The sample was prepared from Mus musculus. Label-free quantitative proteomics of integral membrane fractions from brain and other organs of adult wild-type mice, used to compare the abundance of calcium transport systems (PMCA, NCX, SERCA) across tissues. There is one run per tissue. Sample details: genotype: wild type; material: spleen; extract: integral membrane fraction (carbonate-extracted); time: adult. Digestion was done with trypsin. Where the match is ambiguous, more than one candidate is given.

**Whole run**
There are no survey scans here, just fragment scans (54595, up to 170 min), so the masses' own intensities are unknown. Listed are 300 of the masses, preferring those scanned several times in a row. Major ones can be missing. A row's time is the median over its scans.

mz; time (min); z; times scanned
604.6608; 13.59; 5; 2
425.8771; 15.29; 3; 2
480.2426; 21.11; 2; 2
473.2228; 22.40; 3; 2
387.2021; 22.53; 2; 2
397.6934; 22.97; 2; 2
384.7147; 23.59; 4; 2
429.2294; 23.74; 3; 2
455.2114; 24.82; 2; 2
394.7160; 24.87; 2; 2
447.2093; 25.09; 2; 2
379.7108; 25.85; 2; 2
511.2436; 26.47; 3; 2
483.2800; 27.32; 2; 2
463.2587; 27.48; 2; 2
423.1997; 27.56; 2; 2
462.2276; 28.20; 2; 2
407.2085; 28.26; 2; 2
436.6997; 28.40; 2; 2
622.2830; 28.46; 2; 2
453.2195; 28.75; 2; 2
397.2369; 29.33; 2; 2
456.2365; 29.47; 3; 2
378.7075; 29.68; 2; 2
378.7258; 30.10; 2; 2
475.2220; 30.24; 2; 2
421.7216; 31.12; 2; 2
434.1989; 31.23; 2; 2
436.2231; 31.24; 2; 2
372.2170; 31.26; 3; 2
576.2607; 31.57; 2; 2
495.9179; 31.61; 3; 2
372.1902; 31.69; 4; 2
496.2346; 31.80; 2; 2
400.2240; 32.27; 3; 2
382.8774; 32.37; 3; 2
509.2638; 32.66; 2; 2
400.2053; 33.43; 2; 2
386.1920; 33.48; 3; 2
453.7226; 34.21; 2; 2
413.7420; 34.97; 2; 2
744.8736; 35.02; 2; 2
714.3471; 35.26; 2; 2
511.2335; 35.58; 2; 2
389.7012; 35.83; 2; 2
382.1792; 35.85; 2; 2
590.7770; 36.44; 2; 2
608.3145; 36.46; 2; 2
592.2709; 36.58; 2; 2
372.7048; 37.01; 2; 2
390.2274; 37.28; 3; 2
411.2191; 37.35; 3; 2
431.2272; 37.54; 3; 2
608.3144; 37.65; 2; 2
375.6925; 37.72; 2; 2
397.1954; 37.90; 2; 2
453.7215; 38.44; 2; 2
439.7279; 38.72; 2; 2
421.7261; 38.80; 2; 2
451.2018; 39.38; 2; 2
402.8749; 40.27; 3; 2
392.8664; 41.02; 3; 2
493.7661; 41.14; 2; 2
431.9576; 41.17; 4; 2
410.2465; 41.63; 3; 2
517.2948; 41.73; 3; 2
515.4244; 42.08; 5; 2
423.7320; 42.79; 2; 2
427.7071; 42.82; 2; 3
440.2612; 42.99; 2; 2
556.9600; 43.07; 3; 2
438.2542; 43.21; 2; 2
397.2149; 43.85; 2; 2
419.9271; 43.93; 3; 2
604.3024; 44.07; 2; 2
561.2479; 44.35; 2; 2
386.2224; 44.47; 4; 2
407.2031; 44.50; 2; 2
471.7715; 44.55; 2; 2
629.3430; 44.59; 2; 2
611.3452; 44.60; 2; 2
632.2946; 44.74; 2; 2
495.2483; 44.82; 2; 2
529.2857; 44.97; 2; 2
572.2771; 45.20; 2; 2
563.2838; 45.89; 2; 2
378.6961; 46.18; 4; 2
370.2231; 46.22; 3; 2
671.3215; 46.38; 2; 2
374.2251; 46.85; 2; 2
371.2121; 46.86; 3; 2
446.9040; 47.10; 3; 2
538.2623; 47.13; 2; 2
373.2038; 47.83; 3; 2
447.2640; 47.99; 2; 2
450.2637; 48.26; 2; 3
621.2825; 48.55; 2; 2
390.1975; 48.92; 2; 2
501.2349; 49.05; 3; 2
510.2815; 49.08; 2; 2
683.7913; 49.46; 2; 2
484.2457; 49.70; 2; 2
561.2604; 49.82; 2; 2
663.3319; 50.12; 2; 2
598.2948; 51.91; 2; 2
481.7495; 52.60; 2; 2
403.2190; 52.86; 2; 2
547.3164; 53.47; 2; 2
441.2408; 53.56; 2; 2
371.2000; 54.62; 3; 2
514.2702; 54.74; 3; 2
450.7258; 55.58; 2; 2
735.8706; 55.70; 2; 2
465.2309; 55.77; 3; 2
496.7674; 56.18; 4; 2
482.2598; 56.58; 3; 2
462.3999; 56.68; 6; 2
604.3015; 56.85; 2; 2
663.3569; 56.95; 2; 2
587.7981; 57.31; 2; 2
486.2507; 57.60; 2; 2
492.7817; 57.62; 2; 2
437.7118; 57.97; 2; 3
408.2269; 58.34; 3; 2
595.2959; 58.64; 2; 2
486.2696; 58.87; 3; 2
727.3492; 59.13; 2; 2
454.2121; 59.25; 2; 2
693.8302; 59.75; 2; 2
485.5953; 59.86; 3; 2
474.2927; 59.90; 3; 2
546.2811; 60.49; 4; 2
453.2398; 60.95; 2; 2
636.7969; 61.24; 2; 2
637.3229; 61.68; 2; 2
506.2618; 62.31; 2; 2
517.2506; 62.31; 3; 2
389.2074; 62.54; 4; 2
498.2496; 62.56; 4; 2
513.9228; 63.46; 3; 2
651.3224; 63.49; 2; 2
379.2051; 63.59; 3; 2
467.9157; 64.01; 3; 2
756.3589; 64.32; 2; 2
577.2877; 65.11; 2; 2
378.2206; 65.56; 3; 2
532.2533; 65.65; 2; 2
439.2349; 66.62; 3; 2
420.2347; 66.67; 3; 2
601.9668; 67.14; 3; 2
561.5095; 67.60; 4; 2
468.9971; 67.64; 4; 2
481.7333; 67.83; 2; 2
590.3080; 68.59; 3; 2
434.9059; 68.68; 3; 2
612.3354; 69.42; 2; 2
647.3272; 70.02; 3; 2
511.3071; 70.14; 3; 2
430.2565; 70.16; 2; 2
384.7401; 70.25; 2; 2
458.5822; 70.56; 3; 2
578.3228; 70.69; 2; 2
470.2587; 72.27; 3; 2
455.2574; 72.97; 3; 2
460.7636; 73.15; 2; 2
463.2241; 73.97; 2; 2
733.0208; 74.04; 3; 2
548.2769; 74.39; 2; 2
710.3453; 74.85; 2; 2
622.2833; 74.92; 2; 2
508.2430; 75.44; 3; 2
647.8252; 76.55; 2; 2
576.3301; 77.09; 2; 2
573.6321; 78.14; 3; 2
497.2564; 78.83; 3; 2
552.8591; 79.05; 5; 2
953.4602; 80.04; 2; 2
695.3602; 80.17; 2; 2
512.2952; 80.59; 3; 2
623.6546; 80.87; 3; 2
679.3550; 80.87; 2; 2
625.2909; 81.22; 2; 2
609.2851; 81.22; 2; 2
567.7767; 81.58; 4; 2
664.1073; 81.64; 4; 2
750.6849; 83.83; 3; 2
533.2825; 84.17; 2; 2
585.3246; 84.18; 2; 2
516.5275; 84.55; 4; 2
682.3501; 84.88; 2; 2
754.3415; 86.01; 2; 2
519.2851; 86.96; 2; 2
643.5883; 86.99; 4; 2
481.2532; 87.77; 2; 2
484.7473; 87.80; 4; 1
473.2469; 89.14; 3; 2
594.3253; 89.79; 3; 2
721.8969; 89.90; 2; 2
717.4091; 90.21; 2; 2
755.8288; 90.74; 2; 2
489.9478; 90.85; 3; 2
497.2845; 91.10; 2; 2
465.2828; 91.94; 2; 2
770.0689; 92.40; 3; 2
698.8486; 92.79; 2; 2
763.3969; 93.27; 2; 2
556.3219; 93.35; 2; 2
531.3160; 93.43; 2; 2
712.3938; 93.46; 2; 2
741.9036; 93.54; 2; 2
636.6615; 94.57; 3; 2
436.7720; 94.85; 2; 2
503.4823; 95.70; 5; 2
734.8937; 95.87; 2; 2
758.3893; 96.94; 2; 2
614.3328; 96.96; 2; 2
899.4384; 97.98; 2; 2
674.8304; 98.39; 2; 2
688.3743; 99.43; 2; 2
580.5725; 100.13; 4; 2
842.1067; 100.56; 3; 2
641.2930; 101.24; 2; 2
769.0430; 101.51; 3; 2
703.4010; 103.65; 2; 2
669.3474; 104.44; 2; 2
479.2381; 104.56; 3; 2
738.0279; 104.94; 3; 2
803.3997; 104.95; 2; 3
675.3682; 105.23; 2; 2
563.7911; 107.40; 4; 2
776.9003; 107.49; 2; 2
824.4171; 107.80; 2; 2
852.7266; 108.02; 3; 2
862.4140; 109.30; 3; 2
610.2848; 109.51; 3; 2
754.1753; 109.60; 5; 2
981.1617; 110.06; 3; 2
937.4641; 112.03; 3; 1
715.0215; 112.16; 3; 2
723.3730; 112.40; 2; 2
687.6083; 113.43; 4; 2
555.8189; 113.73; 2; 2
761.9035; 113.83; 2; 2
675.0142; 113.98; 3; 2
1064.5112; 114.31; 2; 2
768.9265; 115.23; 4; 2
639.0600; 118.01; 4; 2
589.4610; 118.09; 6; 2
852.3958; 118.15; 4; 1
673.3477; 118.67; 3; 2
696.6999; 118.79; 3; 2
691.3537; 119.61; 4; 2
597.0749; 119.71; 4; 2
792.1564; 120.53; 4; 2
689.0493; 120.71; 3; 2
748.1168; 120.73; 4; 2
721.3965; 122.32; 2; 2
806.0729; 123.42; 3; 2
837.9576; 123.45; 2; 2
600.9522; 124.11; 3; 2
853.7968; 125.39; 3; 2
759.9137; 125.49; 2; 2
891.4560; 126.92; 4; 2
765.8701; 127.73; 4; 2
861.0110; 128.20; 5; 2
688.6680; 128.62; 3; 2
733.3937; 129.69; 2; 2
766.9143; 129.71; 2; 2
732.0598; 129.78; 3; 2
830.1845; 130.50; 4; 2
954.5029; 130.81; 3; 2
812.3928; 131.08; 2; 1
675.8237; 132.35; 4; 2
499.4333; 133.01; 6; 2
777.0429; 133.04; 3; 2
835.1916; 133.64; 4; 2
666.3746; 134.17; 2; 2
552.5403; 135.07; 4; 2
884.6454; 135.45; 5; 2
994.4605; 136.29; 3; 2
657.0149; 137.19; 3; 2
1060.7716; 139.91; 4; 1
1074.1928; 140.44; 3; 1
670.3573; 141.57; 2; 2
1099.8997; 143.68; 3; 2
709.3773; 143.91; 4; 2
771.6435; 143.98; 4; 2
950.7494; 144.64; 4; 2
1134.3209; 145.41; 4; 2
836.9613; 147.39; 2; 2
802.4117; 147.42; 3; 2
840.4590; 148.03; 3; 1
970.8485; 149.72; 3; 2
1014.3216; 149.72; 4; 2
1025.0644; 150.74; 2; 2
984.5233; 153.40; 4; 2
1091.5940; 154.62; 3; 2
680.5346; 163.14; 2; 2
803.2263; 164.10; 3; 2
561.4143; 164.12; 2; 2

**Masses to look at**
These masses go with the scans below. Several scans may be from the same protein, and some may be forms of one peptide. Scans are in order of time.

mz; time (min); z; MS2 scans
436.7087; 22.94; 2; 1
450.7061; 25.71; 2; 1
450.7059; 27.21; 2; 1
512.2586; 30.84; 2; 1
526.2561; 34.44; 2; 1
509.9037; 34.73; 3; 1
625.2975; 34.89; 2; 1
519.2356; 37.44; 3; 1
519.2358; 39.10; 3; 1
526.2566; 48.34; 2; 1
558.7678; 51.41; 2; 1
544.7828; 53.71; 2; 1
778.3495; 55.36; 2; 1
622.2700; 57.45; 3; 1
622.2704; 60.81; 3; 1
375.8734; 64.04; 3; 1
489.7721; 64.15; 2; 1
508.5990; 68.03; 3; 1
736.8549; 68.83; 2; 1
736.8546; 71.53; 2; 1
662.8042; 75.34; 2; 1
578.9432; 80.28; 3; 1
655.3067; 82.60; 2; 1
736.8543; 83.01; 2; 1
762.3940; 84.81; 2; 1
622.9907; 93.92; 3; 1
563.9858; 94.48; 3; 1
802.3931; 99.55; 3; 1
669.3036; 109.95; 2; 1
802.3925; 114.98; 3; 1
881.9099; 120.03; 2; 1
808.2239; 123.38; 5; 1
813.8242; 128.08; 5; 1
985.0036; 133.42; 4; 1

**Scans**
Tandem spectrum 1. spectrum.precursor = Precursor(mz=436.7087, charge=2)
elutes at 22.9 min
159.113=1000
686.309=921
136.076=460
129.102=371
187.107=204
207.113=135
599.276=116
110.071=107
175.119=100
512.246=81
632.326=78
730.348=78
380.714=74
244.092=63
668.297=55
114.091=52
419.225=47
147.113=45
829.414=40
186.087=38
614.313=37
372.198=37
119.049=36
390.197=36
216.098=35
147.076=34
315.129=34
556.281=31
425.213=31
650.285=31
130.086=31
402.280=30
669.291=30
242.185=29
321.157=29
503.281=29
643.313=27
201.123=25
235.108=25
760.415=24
Peptide: SVSSSSYR (near certain)
Source protein: Vimentin (Vim, P20152)
Fragment matches: {"y1": 175.12, "y3": 425.21, "y4": 512.25, "y5": 599.28, "y6": 686.31, "b2": 187.11, "y2-NH3": 321.16, "y6-H2O": 668.30, "a2": 159.11, "imm Y": 136.08}

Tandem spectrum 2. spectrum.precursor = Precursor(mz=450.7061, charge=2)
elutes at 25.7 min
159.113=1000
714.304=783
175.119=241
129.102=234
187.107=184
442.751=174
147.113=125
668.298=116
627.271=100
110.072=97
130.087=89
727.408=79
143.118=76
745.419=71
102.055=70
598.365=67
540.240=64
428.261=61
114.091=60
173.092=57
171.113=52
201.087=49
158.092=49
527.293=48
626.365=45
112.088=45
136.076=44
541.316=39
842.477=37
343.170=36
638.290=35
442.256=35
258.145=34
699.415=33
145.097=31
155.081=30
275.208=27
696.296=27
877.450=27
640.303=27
Peptide: SVSSS[Formyl]SYR (toss-up); or SVSSSS[Formyl]YR (toss-up)
Too few site-determining ions to place the modification firmly.
Source protein: Vimentin (Vim, P20152)
Fragment matches for the first candidate: {"y1": 175.12, "y4": 540.24, "y5": 627.27, "y6": 714.30, "b2": 187.11, "y1-NH3": 158.09, "y6-H2O": 696.30, "a2": 159.11, "imm R-NH3": 112.09, "imm Y": 136.08}

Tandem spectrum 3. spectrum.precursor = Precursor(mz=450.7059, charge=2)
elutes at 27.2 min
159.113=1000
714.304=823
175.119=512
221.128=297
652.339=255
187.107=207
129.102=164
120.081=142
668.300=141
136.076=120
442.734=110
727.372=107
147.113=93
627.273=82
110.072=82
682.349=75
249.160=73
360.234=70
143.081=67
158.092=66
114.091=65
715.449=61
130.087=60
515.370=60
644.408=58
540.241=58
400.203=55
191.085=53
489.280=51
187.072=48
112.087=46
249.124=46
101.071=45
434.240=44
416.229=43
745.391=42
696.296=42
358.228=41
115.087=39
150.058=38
Peptide: SVSSS[Formyl]SYR (toss-up); or SVSSSS[Formyl]YR (toss-up)
Too few site-determining ions to place the modification firmly.
Source protein: Vimentin (Vim, P20152)
Fragment matches for the first candidate: {"y1": 175.12, "y4": 540.24, "y5": 627.27, "y6": 714.30, "b2": 187.11, "y1-NH3": 158.09, "y6-H2O": 696.30, "a2": 159.11, "imm R-NH3": 112.09, "imm Y": 136.08}

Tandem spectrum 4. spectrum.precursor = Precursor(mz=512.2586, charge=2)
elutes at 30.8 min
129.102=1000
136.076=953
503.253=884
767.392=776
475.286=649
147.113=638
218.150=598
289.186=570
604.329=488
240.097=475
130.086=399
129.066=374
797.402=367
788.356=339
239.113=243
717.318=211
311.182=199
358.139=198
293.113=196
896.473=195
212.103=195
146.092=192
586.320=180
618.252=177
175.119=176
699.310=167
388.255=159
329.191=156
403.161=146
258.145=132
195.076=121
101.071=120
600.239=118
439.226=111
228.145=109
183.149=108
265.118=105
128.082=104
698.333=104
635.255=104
Peptide: QQYESVAAK (near certain)
Source protein: Vimentin (Vim, P20152)
Fragment matches: {"y1": 147.11, "y2": 218.15, "y3": 289.19, "y4": 388.26, "y5": 475.29, "y6": 604.33, "y7": 767.39, "y1-H2O": 129.10, "y1-NH3": 130.09, "y6-H2O": 586.32, "y8-H2O++": 439.23, "b2-H2O": 239.11, "b2-NH3": 240.10, "b3-NH3": 403.16, "b5-H2O": 618.25, "b6-H2O": 717.32, "b7-H2O": 788.36, "a1": 101.07, "precursor-H2O++": 503.25, "internal SVA": 258.15, "internal YE-CO": 265.12, "internal YE": 293.11, "imm Y": 136.08}

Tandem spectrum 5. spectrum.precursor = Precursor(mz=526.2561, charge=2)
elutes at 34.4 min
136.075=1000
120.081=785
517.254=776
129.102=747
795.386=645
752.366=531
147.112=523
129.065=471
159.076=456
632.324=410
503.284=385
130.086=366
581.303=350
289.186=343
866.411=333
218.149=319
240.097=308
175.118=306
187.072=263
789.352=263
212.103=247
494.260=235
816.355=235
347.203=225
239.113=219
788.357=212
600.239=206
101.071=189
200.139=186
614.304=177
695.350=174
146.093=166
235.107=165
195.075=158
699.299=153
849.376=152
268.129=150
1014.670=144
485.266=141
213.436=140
Against scan 4, the neutral mass is about 27.99 Da heavier. Shared peaks include scan 4's y1, y2 and y3. Moved by the same mass: scan 4's y5 to 503.28, y6 to 632.32, y7 to 795.39.
Peptide: QQYES[Formyl]VAAK (very likely)
Source protein: Vimentin (Vim, P20152)
Fragment matches: {"y1": 147.11, "y2": 218.15, "y3": 289.19, "y5": 503.28, "y6": 632.32, "y7": 795.39, "y1-H2O": 129.10, "y1-NH3": 130.09, "y2-H2O": 200.14, "y5-H2O": 485.27, "b2-H2O": 239.11, "b2-NH3": 240.10, "b7-H2O": 816.36, "a1": 101.07, "precursor-H2O++": 517.25, "imm Y": 136.08}

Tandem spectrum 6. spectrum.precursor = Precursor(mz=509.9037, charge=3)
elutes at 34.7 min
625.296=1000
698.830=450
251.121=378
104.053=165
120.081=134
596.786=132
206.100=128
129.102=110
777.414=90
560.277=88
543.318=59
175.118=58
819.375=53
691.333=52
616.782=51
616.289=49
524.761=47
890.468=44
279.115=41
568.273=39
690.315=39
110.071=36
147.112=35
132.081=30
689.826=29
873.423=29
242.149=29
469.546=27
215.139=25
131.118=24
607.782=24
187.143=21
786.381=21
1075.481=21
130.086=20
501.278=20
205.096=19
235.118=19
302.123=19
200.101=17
Peptide: MFGGSGTSSRPSSNR (near certain)
Source protein: Vimentin (Vim, P20152)
Fragment matches: {"y1": 175.12, "y5": 560.28, "y10++": 524.76, "y11++": 568.27, "y12++": 596.79, "y13++": 625.30, "y14++": 698.83, "b2": 279.12, "y7-NH3": 786.38, "y13-H2O++": 616.29, "y13-NH3++": 616.78, "y14-H2O++": 689.83, "y14-NH3++": 690.32, "a2": 251.12, "internal FG": 205.10, "imm M": 104.05, "imm F": 120.08}

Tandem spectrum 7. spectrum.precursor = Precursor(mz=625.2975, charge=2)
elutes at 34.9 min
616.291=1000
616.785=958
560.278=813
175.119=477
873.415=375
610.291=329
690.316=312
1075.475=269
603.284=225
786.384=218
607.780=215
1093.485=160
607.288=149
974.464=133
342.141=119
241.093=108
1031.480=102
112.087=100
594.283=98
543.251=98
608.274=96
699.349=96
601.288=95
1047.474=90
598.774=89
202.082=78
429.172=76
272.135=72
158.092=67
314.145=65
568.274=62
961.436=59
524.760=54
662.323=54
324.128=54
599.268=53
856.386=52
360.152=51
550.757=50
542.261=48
Compared with scan 6, the neutral mass is about 278.11 Da lighter. Shared peaks include that scan's y1, y5, y10++ and y11++.
Peptide: GGSGTSSRPSSNR (near certain)
Source protein: Vimentin (Vim, P20152)
Fragment matches: {"y1": 175.12, "y5": 560.28, "y10++": 524.76, "y11++": 568.27, "b3": 202.08, "b5": 360.15, "b8": 690.32, "b11": 961.44, "b12": 1075.48, "y1-NH3": 158.09, "y2-NH3": 272.14, "y5-NH3": 543.25, "y6-NH3": 699.35, "y7-NH3": 786.38, "y8-NH3": 873.42, "y9-NH3": 974.46, "y10-NH3": 1031.48, "b4-H2O": 241.09, "b5-H2O": 342.14, "b6-H2O": 429.17, "b10-H2O": 856.39, "a8": 662.32, "a12": 1047.47, "precursor-H2O++": 616.29, "precursor-NH3++": 616.79, "imm R-NH3": 112.09}

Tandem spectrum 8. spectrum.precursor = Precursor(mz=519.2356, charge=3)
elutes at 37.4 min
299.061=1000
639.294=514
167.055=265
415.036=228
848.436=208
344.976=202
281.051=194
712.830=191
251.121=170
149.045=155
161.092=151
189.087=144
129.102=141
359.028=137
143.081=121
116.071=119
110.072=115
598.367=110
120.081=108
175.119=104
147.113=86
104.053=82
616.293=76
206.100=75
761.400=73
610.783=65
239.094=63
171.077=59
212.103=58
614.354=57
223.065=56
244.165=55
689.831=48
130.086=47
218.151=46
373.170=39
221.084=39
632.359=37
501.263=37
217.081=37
Peptide: MFGGS[Formyl]GTSSRPSSNR (long shot); or MFGGSGTS[Formyl]SRPSSNR (long shot); or MFGGSGTSS[Formyl]RPSSNR (long shot); or MFGGSGTSSRPS[Formyl]SNR (long shot)
Too few site-determining ions to place the modification firmly.
Source protein: Vimentin (Vim, P20152), if the peptide is right
Fragment matches for the first candidate: {"y1": 175.12, "y12++": 610.78, "y13++": 639.29, "y14++": 712.83, "a2": 251.12, "imm M": 104.05, "imm F": 120.08}

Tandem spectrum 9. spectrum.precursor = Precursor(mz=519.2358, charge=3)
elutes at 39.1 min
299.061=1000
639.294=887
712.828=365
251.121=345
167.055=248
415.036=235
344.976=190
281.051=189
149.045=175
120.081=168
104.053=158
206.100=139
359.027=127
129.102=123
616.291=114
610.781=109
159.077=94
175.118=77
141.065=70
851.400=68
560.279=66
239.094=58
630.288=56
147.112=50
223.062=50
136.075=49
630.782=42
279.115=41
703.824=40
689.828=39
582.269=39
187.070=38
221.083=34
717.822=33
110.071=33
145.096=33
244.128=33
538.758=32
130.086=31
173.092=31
Peptide: MFGGSGTS[Formyl]SRPSSNR (long shot); or MFGGSGTSS[Formyl]RPSSNR (long shot); or MFGGSGT[Formyl]SSRPSSNR (long shot)
Too few site-determining ions to place the modification firmly.
Source protein: Vimentin (Vim, P20152)
Fragment matches for the first candidate: {"y1": 175.12, "y5": 560.28, "y10++": 538.76, "y11++": 582.27, "y12++": 610.78, "y13++": 639.29, "y14++": 712.83, "b2": 279.12, "y13-H2O++": 630.29, "y13-NH3++": 630.78, "y14-H2O++": 703.82, "a2": 251.12, "internal GT-H2O": 141.07, "internal GT": 159.08, "imm M": 104.05, "imm F": 120.08}

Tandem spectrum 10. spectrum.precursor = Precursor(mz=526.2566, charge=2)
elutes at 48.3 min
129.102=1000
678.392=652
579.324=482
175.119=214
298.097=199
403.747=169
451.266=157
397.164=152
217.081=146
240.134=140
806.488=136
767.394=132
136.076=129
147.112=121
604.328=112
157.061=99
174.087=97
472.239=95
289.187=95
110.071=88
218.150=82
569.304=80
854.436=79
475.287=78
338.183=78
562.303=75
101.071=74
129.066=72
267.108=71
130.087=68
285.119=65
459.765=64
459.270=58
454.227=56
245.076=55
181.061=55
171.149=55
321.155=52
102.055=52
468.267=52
Same precursor as scan 5, but 14 min later. A modification may sit on another residue here, which would move the fragments between the two sites. The peaks in common include scan 5's y1, y2 and y3.
Peptide: [Formyl]-QQYESVAAK (very likely)
Source protein: Vimentin (Vim, P20152)
Fragment matches: {"y1": 147.11, "y2": 218.15, "y3": 289.19, "y5": 475.29, "y6": 604.33, "y7": 767.39, "b1": 157.06, "b2": 285.12, "y1-H2O": 129.10, "y1-NH3": 130.09, "b2-H2O": 267.11, "a1": 129.07, "imm Q": 101.07, "imm E": 102.06, "imm Y": 136.08}

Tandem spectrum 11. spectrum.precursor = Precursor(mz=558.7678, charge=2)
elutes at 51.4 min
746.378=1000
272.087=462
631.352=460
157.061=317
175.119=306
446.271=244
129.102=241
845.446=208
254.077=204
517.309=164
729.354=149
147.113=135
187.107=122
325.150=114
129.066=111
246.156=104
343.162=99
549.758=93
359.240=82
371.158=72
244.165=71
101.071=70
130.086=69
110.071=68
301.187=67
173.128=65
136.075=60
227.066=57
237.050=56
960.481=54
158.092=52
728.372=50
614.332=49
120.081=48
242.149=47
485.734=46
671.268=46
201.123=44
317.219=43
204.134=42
Peptide: [Formyl]-QDVDNASLAR (very likely)
Source protein: Vimentin (Vim, P20152)
Fragment matches: {"y1": 175.12, "y2": 246.16, "y3": 359.24, "y4": 446.27, "y5": 517.31, "y6": 631.35, "y7": 746.38, "y8": 845.45, "y9": 960.48, "b1": 157.06, "b2": 272.09, "b3": 371.16, "b6": 671.27, "y1-NH3": 158.09, "y7-H2O": 728.37, "y7-NH3": 729.35, "b2-H2O": 254.08, "a1": 129.07, "a3": 343.16, "precursor-H2O++": 549.76, "internal SL-CO": 173.13, "internal SL": 201.12, "imm Q": 101.07}

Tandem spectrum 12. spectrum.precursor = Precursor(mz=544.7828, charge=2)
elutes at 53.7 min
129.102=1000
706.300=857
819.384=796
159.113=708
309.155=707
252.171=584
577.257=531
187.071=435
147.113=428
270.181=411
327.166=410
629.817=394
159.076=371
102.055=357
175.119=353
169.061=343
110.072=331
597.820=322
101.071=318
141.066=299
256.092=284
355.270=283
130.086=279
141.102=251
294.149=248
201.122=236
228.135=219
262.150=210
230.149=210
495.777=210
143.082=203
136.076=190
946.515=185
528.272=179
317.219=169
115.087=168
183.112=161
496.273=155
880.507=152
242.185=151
Peptide: no peptide assigned

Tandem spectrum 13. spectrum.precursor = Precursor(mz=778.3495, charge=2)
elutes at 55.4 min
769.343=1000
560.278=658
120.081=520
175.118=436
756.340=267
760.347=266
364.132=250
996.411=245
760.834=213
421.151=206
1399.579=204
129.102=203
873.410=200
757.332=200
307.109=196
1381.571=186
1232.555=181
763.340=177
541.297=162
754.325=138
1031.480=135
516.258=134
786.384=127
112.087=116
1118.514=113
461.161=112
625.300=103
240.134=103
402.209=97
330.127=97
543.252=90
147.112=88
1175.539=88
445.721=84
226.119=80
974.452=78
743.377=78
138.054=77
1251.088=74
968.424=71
Relative to scan 6, this peptide measures about 28.00 Da heavier. Shared peaks include scan 6's y1, y5 and y13++. Moved by the same mass: that scan's b2 to 307.11.
Peptide: [Formyl]-MFGGSGTSSRPSSNR (very likely)
Source protein: Vimentin (Vim, P20152)
Fragment matches: {"y1": 175.12, "y5": 560.28, "y7++": 402.21, "y8++": 445.72, "y13++": 625.30, "b2": 307.11, "b3": 364.13, "b4": 421.15, "b10": 996.41, "b14": 1381.57, "y5-NH3": 543.25, "y7-NH3": 786.38, "y8-NH3": 873.41, "y9-NH3": 974.45, "y10-NH3": 1031.48, "y11-NH3": 1118.51, "y12-NH3": 1175.54, "y13-NH3": 1232.56, "a10": 968.42, "precursor-H2O++": 769.34, "imm R-NH3": 112.09, "imm F": 120.08}

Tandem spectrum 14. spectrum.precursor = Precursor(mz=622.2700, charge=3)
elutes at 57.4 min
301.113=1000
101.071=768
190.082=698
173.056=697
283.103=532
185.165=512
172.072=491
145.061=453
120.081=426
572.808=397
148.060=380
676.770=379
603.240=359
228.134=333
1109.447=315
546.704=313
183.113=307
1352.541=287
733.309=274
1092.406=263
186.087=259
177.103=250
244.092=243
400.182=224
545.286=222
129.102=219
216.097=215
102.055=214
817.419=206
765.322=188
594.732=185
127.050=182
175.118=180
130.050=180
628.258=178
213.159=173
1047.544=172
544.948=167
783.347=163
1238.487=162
Peptide: DGQVINETS[Formyl]QHHDDLE (toss-up); or DGQVINET[Formyl]SQHHDDLE (long shot)
Too few site-determining ions to place the modification firmly.
Source protein: Vimentin (Vim, P20152)
Fragment matches for the first candidate: {"y1": 148.06, "y5": 628.26, "y6": 765.32, "y9": 1109.45, "y10": 1238.49, "y11": 1352.54, "y11++": 676.77, "y12++": 733.31, "b2": 173.06, "b3": 301.11, "b4": 400.18, "y1-H2O": 130.05, "b3-H2O": 283.10, "a2": 145.06, "internal VI-CO": 185.17, "internal GQ": 186.09, "internal VI": 213.16, "internal NE-CO": 216.10, "internal QV": 228.13, "internal NE": 244.09, "imm Q": 101.07, "imm E": 102.06}

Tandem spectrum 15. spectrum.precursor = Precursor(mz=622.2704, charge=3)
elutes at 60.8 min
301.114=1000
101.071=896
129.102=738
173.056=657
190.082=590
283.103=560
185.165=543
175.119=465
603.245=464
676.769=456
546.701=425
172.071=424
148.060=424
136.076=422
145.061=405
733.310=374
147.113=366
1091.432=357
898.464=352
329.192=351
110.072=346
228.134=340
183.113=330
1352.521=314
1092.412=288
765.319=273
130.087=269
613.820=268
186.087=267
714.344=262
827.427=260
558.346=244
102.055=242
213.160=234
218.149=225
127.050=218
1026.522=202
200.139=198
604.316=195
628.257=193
Peptide: DGQVINETS[Formyl]QHHDDLE (long shot); or DGQVINET[Formyl]SQHHDDLE (long shot)
Too few site-determining ions to place the modification firmly.
Source protein: Vimentin (Vim, P20152), if the peptide is right
Fragment matches for the first candidate: {"y1": 148.06, "y5": 628.26, "y6": 765.32, "y11": 1352.52, "y11++": 676.77, "y12++": 733.31, "b2": 173.06, "b3": 301.11, "y9-H2O": 1091.43, "y9-NH3": 1092.41, "b3-H2O": 283.10, "a2": 145.06, "imm Q": 101.07, "imm E": 102.06, "imm H": 110.07}

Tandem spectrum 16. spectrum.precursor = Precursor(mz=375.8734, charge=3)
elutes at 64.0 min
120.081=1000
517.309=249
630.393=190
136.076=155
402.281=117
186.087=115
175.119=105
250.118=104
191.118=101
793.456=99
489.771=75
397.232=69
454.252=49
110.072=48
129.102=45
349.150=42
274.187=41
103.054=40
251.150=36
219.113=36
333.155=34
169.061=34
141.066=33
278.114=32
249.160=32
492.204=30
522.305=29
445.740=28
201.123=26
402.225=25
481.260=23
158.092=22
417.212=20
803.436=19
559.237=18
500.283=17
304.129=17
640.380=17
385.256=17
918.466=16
Peptide: FANYIDKVR (near certain)
Source protein: Vimentin (Vim, P20152)
Fragment matches: {"y1": 175.12, "y2": 274.19, "y3": 402.28, "y4": 517.31, "y5": 630.39, "y6": 793.46, "y6++": 397.23, "y7++": 454.25, "y8++": 489.77, "b2": 219.11, "b3": 333.16, "y1-NH3": 158.09, "y3-NH3": 385.26, "y4-NH3": 500.28, "y7-NH3++": 445.74, "y8-NH3++": 481.26, "a2": 191.12, "internal AN": 186.09, "internal NY-CO": 250.12, "internal NY": 278.11, "internal ANY": 349.15, "imm F": 120.08, "imm Y": 136.08}

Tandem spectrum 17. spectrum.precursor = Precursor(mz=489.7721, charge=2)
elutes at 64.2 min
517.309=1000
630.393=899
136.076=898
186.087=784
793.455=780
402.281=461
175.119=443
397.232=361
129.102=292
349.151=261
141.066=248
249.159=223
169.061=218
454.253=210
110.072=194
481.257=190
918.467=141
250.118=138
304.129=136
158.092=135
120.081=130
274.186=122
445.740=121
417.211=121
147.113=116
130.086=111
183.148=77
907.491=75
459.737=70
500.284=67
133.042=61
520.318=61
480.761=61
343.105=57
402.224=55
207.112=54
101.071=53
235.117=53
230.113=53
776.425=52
Compared with scan 16, the neutral mass is about 147.07 Da lighter. Recurring here: that scan's y1, y2, y3, y4, y5, y6, y6++ and y7++. Moved by the same mass: scan 16's b3 to 186.09 (b2 here).
Peptide: ANYIDKVR (near certain)
Source protein: Vimentin (Vim, P20152) (or a close relative)
Fragment matches: {"y1": 175.12, "y2": 274.19, "y3": 402.28, "y4": 517.31, "y5": 630.39, "y6": 793.46, "y6++": 397.23, "y7": 907.49, "y7++": 454.25, "b2": 186.09, "b3": 349.15, "y4-NH3": 500.28, "y6-NH3": 776.43, "y7-NH3++": 445.74, "b2-NH3": 169.06, "a2": 158.09, "precursor-H2O++": 480.76, "precursor-NH3++": 481.26, "imm Y": 136.08}

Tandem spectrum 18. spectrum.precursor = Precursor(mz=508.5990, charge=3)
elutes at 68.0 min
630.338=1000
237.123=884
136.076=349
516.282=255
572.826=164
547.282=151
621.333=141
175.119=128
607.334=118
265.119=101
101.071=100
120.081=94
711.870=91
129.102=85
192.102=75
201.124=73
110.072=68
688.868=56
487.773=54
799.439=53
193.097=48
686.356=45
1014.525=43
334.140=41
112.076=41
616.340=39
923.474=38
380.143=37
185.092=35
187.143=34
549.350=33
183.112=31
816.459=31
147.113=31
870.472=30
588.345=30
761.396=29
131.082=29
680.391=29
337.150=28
Peptide: TYS[Formyl]LGSALRPSTSR (very likely)
Source protein: Vimentin (Vim, P20152)
Fragment matches: {"y1": 175.12, "y5": 547.28, "y7": 816.46, "y9++": 487.77, "y10++": 516.28, "y11++": 572.83, "y12++": 630.34, "y13++": 711.87, "b2": 265.12, "b3": 380.14, "y6-NH3": 686.36, "y7-NH3": 799.44, "y8-NH3": 870.47, "y10-NH3": 1014.53, "y12-H2O++": 621.33, "a2": 237.12, "internal PS": 185.09, "imm Y": 136.08}

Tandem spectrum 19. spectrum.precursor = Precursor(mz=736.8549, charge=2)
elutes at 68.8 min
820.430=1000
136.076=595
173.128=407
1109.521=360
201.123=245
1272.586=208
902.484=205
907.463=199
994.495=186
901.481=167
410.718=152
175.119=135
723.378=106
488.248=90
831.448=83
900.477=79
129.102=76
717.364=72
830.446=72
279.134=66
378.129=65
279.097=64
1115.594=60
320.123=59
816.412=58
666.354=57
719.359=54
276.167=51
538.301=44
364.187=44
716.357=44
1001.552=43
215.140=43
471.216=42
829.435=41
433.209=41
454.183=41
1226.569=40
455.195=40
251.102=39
Peptide: SLYS[Formyl]SSPGGAYVTR (very likely)
Source protein: Vimentin (Vim, P20152)
Fragment matches: {"y1": 175.12, "y2": 276.17, "y4": 538.30, "y6": 666.35, "y7": 723.38, "y8": 820.43, "y8++": 410.72, "y9": 907.46, "y10": 994.50, "y11": 1109.52, "y12": 1272.59, "b2": 201.12, "b3": 364.19, "a2": 173.13, "internal YS[Formyl]-CO": 251.10, "internal YS[Formyl]": 279.10, "imm Y": 136.08}

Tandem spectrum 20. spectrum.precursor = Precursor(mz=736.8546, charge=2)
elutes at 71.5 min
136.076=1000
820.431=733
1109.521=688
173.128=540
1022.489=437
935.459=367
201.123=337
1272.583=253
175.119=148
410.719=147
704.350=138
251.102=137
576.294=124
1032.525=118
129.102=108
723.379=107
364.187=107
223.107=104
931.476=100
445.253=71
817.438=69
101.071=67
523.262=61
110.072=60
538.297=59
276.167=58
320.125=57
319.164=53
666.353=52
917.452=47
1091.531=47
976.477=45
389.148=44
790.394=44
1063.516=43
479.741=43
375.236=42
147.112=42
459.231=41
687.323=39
The same precursor as scan 19, but 3 min later. A modification may sit on another residue here, which would move the fragments between the two sites. The peaks in common include scan 19's y2, y4, y6, y7, y8, y8++, y11 and y12.
Peptide: SLYSSS[Formyl]PGGAYVTR (very likely)
Source protein: Vimentin (Vim, P20152)
Fragment matches: {"y1": 175.12, "y2": 276.17, "y3": 375.24, "y4": 538.30, "y6": 666.35, "y7": 723.38, "y8": 820.43, "y8++": 410.72, "y9": 935.46, "y10": 1022.49, "y11": 1109.52, "y12": 1272.58, "b2": 201.12, "b3": 364.19, "y9-H2O": 917.45, "y9-H2O++": 459.23, "a2": 173.13, "internal YS-CO": 223.11, "internal YS": 251.10, "imm Y": 136.08}

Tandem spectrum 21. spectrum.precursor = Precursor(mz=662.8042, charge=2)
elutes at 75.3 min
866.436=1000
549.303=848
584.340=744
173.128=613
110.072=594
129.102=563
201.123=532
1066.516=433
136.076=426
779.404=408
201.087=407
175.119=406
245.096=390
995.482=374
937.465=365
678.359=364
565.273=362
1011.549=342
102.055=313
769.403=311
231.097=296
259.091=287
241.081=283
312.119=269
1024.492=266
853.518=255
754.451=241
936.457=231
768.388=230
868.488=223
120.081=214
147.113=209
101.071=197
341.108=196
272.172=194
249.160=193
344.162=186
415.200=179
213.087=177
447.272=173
Peptide: EEAESTLQS[Formyl]FR (very likely)
Source protein: Vimentin (Vim, P20152)
Fragment matches: {"y1": 175.12, "y4": 565.27, "y5": 678.36, "y6": 779.40, "y7": 866.44, "y8": 995.48, "y9": 1066.52, "b2": 259.09, "b2-H2O": 241.08, "b3-H2O": 312.12, "a1": 102.06, "a2": 231.10, "imm Q": 101.07, "imm F": 120.08}

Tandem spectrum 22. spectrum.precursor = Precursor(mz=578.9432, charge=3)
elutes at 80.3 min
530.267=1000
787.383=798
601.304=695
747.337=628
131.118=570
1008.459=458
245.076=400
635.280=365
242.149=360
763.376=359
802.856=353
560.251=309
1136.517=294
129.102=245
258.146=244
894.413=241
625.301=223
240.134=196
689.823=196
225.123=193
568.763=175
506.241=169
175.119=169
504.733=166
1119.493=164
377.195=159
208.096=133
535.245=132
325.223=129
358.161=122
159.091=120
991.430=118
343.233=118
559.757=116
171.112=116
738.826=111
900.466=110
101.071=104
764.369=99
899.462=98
Peptide: LQDEIQNMKEEMAR (near certain)
Source protein: Vimentin (Vim, P20152)
Fragment matches: {"y1": 175.12, "y3": 377.20, "y4": 506.24, "y5": 635.28, "y6": 763.38, "y7": 894.41, "y8": 1008.46, "y8++": 504.73, "y9": 1136.52, "y9++": 568.76, "y10++": 625.30, "y11++": 689.82, "y12++": 747.34, "b2": 242.15, "y8-NH3": 991.43, "y9-NH3": 1119.49, "y9-H2O++": 559.76, "y9-NH3++": 560.25, "y12-NH3++": 738.83, "y13-NH3++": 802.86, "b2-NH3": 225.12, "internal DE": 245.08, "internal DEI": 358.16, "imm Q": 101.07}
Likely co-fragmented peptide: LGSLWAPSGNR, charge 2, m/z 579.31; its peaks: b2 171.11, b3 258.15, y5 530.27, y6 601.30, y7 787.38, y8 900.47

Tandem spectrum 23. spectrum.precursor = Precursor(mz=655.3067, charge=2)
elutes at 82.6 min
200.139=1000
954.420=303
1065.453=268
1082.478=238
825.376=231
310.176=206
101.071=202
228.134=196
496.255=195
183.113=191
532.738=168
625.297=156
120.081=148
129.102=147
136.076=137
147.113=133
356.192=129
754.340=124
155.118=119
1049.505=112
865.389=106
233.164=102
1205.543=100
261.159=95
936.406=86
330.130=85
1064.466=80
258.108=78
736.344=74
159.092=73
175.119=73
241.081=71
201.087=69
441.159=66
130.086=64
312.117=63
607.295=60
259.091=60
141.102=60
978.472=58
Peptide: NLQEAEEWYK (near certain)
Source protein: Vimentin (Vim, P20152) (or a close relative)
Fragment matches: {"y1": 147.11, "y2": 310.18, "y3": 496.26, "y4": 625.30, "y5": 754.34, "y6": 825.38, "y7": 954.42, "y8": 1082.48, "b2": 228.13, "b3": 356.19, "y1-H2O": 129.10, "y1-NH3": 130.09, "y7-H2O": 936.41, "y8-H2O": 1064.47, "y8-NH3": 1065.45, "y8-H2O++": 532.74, "a2": 200.14, "internal EA": 201.09, "internal EE-H2O": 241.08, "internal QE": 258.11, "internal EE": 259.09, "internal EAE-H2O": 312.12, "internal EAE": 330.13, "imm Q": 101.07, "imm Y": 136.08, "imm W": 159.09}

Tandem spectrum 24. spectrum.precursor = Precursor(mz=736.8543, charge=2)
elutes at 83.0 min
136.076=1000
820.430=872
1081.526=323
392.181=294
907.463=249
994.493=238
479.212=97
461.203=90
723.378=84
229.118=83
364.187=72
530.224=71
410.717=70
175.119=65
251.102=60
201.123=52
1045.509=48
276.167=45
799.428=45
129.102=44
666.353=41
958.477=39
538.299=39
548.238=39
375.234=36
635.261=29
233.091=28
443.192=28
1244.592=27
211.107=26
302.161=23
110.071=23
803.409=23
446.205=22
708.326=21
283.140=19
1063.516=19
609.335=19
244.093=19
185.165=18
Same precursor as scan 20, but 11 min later. A modification may sit on another residue here, which would move the fragments between the two sites. The peaks in common include scan 20's y1, y2, y3, y4, y6, y7, y8 and y8++.
Peptide: [Formyl]-SLYSSSPGGAYVTR (likely); or S[Formyl]LYSSSPGGAYVTR (long shot)
Too few site-determining ions to place the modification firmly.
Source protein: Vimentin (Vim, P20152)
Fragment matches for the first candidate: {"y1": 175.12, "y2": 276.17, "y3": 375.23, "y4": 538.30, "y5": 609.34, "y6": 666.35, "y7": 723.38, "y8": 820.43, "y8++": 410.72, "y9": 907.46, "y10": 994.49, "y11": 1081.53, "y12": 1244.59, "b2": 229.12, "b3": 392.18, "b4": 479.21, "y8-NH3": 803.41, "y11-H2O": 1063.52, "b2-H2O": 211.11, "b4-H2O": 461.20, "b5-H2O": 548.24, "b6-H2O": 635.26, "a2": 201.12, "a3": 364.19, "internal YS-H2O": 233.09, "internal YS": 251.10, "internal PGGA": 283.14, "internal PGGAY": 446.21, "imm Y": 136.08}

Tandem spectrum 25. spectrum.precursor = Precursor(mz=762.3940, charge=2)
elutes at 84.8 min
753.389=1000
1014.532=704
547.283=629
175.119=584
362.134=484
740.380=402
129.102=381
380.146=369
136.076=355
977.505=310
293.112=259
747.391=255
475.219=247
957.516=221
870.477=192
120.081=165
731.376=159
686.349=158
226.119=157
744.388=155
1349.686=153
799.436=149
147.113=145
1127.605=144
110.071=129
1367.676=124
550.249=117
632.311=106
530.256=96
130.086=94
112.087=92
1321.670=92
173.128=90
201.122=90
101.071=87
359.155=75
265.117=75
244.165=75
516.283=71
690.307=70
Peptide: [Formyl]-TYSLGSALRPSTSR (toss-up)
Source protein: Vimentin (Vim, P20152), if the peptide is right
Fragment matches: {"y1": 175.12, "y5": 547.28, "y10++": 516.28, "b2": 293.11, "b3": 380.15, "b5": 550.25, "b9": 977.51, "y5-NH3": 530.26, "y7-NH3": 799.44, "y8-NH3": 870.48, "y9-NH3": 957.52, "y10-NH3": 1014.53, "b3-H2O": 362.13, "b4-H2O": 475.22, "b7-H2O": 690.31, "a2": 265.12, "precursor-H2O++": 753.39, "internal SL-CO": 173.13, "internal SL": 201.12, "imm R-NH3": 112.09, "imm Y": 136.08}

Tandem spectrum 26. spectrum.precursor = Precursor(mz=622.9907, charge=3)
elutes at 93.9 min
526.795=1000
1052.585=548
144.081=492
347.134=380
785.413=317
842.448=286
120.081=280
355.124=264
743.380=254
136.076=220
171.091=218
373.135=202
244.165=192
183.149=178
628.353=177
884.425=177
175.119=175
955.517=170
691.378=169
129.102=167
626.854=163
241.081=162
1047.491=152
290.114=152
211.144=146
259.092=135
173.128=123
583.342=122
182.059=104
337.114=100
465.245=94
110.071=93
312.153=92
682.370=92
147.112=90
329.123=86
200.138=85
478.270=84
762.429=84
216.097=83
Peptide: [Formyl]-ETNLESLPLVDTHSKR (very likely)
Source protein: Vimentin (Vim, P20152)
Fragment matches: {"y1": 175.12, "y5": 628.35, "y6": 743.38, "y7": 842.45, "y8++": 478.27, "y9": 1052.59, "y9++": 526.80, "y10++": 583.34, "y11++": 626.85, "y12++": 691.38, "b2": 259.09, "b3": 373.14, "y12-H2O++": 682.37, "b2-H2O": 241.08, "b3-H2O": 355.12, "internal LP-CO": 183.15, "internal LP": 211.14, "internal TN": 216.10, "imm H": 110.07}

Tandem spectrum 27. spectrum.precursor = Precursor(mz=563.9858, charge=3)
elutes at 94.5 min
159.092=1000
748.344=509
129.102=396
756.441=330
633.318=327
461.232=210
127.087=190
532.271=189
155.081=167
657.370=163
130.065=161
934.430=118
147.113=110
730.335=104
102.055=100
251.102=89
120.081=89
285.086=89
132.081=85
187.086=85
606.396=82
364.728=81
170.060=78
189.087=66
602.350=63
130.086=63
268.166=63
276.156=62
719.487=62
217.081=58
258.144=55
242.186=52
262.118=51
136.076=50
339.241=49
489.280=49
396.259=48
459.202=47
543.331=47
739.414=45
Peptide: KVES[Formyl]LQEEIAFLKK (long shot); or K[Formyl]VESLQEEIAFLKK (long shot)
Too few site-determining ions to place the modification firmly.
Source protein: Vimentin (Vim, P20152), if the peptide is right
Fragment matches for the first candidate: {"y1": 147.11, "y5": 606.40, "y6": 719.49, "y8++": 489.28, "y1-H2O": 129.10, "y1-NH3": 130.09, "imm E": 102.06, "imm F": 120.08}

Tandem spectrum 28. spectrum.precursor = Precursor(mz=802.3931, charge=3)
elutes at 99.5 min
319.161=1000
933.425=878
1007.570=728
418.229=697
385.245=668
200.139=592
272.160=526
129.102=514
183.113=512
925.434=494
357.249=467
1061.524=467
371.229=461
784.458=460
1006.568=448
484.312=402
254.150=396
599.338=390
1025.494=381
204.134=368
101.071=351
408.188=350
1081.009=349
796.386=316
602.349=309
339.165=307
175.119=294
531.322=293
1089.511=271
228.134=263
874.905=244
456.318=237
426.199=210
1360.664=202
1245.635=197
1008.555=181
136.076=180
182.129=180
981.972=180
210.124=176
Peptide: QVQSLTC[Carbamidomethyl]EVDALKGTNES[Formyl]LER (toss-up); or QVQSLTC[Carbamidomethyl]EVDALKGT[Formyl]NESLER (long shot)
Too few site-determining ions to place the modification firmly.
Source protein: Vimentin (Vim, P20152)
Fragment matches for the first candidate: {"y1": 175.12, "y8": 933.43, "y9": 1061.52, "y11": 1245.64, "y12": 1360.66, "y15++": 874.91, "y16++": 925.43, "y17++": 981.97, "y18++": 1025.49, "y19++": 1089.51, "b2": 228.13, "y19-NH3++": 1081.01, "b2-H2O": 210.12, "b3-NH3": 339.17, "b4-NH3": 426.20, "a1": 101.07, "a2": 200.14, "precursor-H2O+++": 796.39}

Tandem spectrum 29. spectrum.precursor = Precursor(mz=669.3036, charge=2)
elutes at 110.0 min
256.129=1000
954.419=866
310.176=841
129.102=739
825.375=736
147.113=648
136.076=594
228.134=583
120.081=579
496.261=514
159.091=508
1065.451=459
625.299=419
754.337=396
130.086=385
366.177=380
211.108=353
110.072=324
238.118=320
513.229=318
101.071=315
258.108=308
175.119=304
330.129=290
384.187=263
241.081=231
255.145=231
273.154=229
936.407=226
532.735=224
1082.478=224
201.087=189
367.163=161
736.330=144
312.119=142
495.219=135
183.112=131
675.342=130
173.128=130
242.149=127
Compared with scan 23, the neutral mass is about 27.99 Da heavier. The peaks in common include scan 23's y1, y2, y4, y5, y6, y7 and y8. Shifted by that mass: that scan's b2 to 256.13, b3 to 384.19.
Peptide: [Formyl]-NLQEAEEWYK (very likely)
Source protein: Vimentin (Vim, P20152) (or a close relative)
Fragment matches: {"y1": 147.11, "y2": 310.18, "y4": 625.30, "y5": 754.34, "y6": 825.38, "y7": 954.42, "y8": 1082.48, "b2": 256.13, "b3": 384.19, "b4": 513.23, "y1-H2O": 129.10, "y1-NH3": 130.09, "y5-H2O": 736.33, "y7-H2O": 936.41, "y8-NH3": 1065.45, "y8-H2O++": 532.74, "b2-H2O": 238.12, "b3-H2O": 366.18, "b3-NH3": 367.16, "b4-H2O": 495.22, "a2": 228.13, "internal EA": 201.09, "internal LQ": 242.15, "internal QE": 258.11, "internal EAE-H2O": 312.12, "internal EAE": 330.13, "imm Q": 101.07, "imm Y": 136.08, "imm W": 159.09}

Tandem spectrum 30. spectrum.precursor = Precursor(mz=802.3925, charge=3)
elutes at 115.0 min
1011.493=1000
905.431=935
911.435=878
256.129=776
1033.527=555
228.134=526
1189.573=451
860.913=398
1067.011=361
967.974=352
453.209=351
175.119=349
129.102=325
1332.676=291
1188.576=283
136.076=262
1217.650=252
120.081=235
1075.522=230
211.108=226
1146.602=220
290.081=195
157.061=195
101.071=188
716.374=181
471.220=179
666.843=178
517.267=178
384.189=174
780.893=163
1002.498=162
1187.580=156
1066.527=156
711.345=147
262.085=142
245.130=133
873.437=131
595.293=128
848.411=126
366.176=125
Peptide: [Formyl]-QVQSLTC[Carbamidomethyl]EVDALKGTNESLER (very likely)
Source protein: Vimentin (Vim, P20152)
Fragment matches: {"y1": 175.12, "y7": 848.41, "y8": 905.43, "y9": 1033.53, "y9++": 517.27, "y10": 1146.60, "y11": 1217.65, "y12": 1332.68, "y12++": 666.84, "y13++": 716.37, "y14++": 780.89, "y15++": 860.91, "y16++": 911.44, "y17++": 967.97, "y18++": 1011.49, "y19++": 1075.52, "b1": 157.06, "b2": 256.13, "b3": 384.19, "b4": 471.22, "y19-H2O++": 1066.53, "y19-NH3++": 1067.01, "b3-H2O": 366.18, "b4-H2O": 453.21, "a2": 228.13, "internal TC[Carbamidomethyl]": 262.09, "internal C[Carbamidomethyl]E": 290.08, "imm Q": 101.07}

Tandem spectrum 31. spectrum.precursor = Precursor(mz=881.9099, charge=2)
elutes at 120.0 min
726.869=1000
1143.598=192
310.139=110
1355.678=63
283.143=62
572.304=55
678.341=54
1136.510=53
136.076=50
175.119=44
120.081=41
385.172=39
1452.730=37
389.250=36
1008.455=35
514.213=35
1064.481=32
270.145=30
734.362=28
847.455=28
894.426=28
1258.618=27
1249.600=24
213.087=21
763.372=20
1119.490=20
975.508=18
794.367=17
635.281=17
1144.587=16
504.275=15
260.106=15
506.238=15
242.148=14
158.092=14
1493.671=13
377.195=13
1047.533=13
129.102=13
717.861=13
Compared with scan 22, the neutral mass is about 28.00 Da heavier. Shared peaks include scan 22's y1, y3, y4, y5, y6, y7, y8 and y9. Shifted by that mass: scan 22's b2 to 270.15.
Peptide: [Formyl]-LQDEIQNMKEEMAR (very likely)
Source protein: Vimentin (Vim, P20152)
Fragment matches: {"y1": 175.12, "y3": 377.20, "y4": 506.24, "y5": 635.28, "y6": 763.37, "y7": 894.43, "y8": 1008.46, "y9": 1136.51, "y10": 1249.60, "y12": 1493.67, "b2": 270.15, "b3": 385.17, "b4": 514.21, "y1-NH3": 158.09, "y9-NH3": 1119.49, "a2": 242.15}

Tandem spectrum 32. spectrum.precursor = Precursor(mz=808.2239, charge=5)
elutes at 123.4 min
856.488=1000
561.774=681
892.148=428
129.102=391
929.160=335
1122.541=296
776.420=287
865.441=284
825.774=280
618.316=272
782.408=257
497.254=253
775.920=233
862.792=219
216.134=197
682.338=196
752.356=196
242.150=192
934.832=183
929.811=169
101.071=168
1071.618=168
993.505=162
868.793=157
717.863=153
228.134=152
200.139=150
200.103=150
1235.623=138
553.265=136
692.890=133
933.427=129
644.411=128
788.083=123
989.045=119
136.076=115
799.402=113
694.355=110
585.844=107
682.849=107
Peptide: KLHDEEIQELQAQIQEQHVQIDVDVSKPDLTAALR (very likely)
Source protein: Vimentin (Vim, P20152)
Fragment matches: {"y6": 644.41, "y8": 856.49, "y10": 1071.62, "y11++": 585.84, "y13++": 692.89, "y18++": 989.05, "y21+++": 788.08, "y22+++": 825.77, "y24+++": 892.15, "y25+++": 934.83, "b6": 752.36, "b7": 865.44, "b8": 993.51, "b8++": 497.25, "b9": 1122.54, "b9++": 561.77, "b10": 1235.62, "b10++": 618.32, "b11++": 682.34, "b12++": 717.86, "b9-NH3++": 553.27, "internal QA": 200.10, "internal VQ-CO": 200.14, "internal SK": 216.13, "internal VQ": 228.13, "internal IQ": 242.15, "imm Q": 101.07}

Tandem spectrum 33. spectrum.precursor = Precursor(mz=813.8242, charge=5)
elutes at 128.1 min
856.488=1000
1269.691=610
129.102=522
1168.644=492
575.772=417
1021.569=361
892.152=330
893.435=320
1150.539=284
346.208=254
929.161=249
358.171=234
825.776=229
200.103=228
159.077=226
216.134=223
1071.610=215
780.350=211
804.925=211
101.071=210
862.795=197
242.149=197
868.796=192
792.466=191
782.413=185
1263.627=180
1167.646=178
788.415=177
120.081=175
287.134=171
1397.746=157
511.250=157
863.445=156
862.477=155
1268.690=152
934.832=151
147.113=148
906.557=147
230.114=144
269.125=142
Peptide: no confident match

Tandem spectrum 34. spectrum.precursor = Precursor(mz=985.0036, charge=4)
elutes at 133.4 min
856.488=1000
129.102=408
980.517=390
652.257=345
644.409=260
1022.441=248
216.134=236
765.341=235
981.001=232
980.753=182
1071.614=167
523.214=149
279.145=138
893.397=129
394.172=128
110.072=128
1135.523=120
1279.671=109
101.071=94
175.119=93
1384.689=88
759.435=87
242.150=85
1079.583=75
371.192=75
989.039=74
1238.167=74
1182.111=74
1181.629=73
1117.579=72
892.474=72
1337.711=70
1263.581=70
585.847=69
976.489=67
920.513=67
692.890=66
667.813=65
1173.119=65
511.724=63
Relative to scan 32, the neutral mass is about 100.10 Da lighter. Recurring here: scan 32's y6, y8, y10, y11++, y13++ and y18++. Shifted by that mass, divided by the ion's charge: that scan's b6 to 652.26 (b5 here), b7 to 765.34 (b6 here), b8 to 893.40 (b7 here), b9 to 1022.44 (b8 here), b9++ to 511.72 (b8++ here).
Peptide: [Formyl]-LHDEEIQELQAQIQEQHVQIDVDVSKPDLTAALR (very likely)
Source protein: Vimentin (Vim, P20152)
Fragment matches: {"y1": 175.12, "y6": 644.41, "y7": 759.44, "y8": 856.49, "y10": 1071.61, "y11++": 585.85, "y13++": 692.89, "y17++": 920.51, "y18++": 989.04, "y21++": 1181.63, "y22++": 1238.17, "y24++": 1337.71, "b2": 279.15, "b3": 394.17, "b4": 523.21, "b5": 652.26, "b6": 765.34, "b7": 893.40, "b8": 1022.44, "b8++": 511.72, "b9": 1135.52, "b10": 1263.58, "b11++": 667.81, "precursor-NH3++++": 980.75, "internal SK": 216.13, "internal IQ": 242.15, "internal EIQ": 371.19, "imm Q": 101.07, "imm H": 110.07, "precursor-NH3++++ M+1": 981.00}

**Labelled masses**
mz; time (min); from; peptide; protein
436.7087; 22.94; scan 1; SVSSSSYR; Vim
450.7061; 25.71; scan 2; SVSSS[Formyl]SYR (site uncertain); Vim
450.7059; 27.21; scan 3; SVSSS[Formyl]SYR (site uncertain); Vim
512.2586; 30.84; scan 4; QQYESVAAK; Vim
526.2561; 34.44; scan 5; QQYES[Formyl]VAAK; Vim
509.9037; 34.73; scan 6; MFGGSGTSSRPSSNR; Vim
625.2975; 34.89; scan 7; GGSGTSSRPSSNR; Vim
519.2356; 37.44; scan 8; MFGGS[Formyl]GTSSRPSSNR (only a guess); Vim, if the peptide is right
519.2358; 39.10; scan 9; MFGGSGTS[Formyl]SRPSSNR (site uncertain); Vim
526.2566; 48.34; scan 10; [Formyl]-QQYESVAAK; Vim
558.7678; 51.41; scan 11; [Formyl]-QDVDNASLAR; Vim
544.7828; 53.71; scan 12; unlabelled; -
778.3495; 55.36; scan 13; [Formyl]-MFGGSGTSSRPSSNR; Vim
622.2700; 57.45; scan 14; DGQVINETS[Formyl]QHHDDLE (site uncertain); Vim
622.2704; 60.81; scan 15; DGQVINETS[Formyl]QHHDDLE (only a guess); Vim, if the peptide is right
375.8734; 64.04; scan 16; FANYIDKVR; Vim
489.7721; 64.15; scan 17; ANYIDKVR; Vim (or a close relative)
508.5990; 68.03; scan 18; TYS[Formyl]LGSALRPSTSR; Vim
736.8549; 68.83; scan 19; SLYS[Formyl]SSPGGAYVTR; Vim
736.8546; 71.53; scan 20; SLYSSS[Formyl]PGGAYVTR; Vim
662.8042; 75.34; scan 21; EEAESTLQS[Formyl]FR; Vim
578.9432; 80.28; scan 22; LQDEIQNMKEEMAR; Vim
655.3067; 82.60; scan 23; NLQEAEEWYK; Vim (or a close relative)
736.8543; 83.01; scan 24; [Formyl]-SLYSSSPGGAYVTR (site uncertain); Vim
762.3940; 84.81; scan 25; [Formyl]-TYSLGSALRPSTSR (only a guess); Vim, if the peptide is right
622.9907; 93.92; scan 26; [Formyl]-ETNLESLPLVDTHSKR; Vim
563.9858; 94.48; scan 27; KVES[Formyl]LQEEIAFLKK (only a guess); Vim, if the peptide is right
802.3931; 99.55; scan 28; QVQSLTC[Carbamidomethyl]EVDALKGTNES[Formyl]LER (site uncertain); Vim
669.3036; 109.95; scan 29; [Formyl]-NLQEAEEWYK; Vim (or a close relative)
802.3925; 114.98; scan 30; [Formyl]-QVQSLTC[Carbamidomethyl]EVDALKGTNESLER; Vim
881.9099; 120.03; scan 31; [Formyl]-LQDEIQNMKEEMAR; Vim
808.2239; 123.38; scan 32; KLHDEEIQELQAQIQEQHVQIDVDVSKPDLTAALR; Vim
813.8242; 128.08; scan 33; unlabelled; -
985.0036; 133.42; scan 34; [Formyl]-LHDEEIQELQAQIQEQHVQIDVDVSKPDLTAALR; Vim

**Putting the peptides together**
- Scans 1, 2, 3, 4, 5, 6, 7, 9, 10, 11, 13, 14, 16, 17, 18, 19, 20, 21, 22, 23, 24, 26, 28, 29, 30, 31, 32 and 34: 17 peptides of Vimentin (Vim, P20152). These scans cover residues 5-12, 14-28, 37-64, 114-122, 197-217, 236-270, 274-292, 322-342, 365-378, 425-440 and 451-466 of its 466 residues. 2 of the peptides could also come from a close relative. Scans 8, 15, 25 and 27 may belong here too.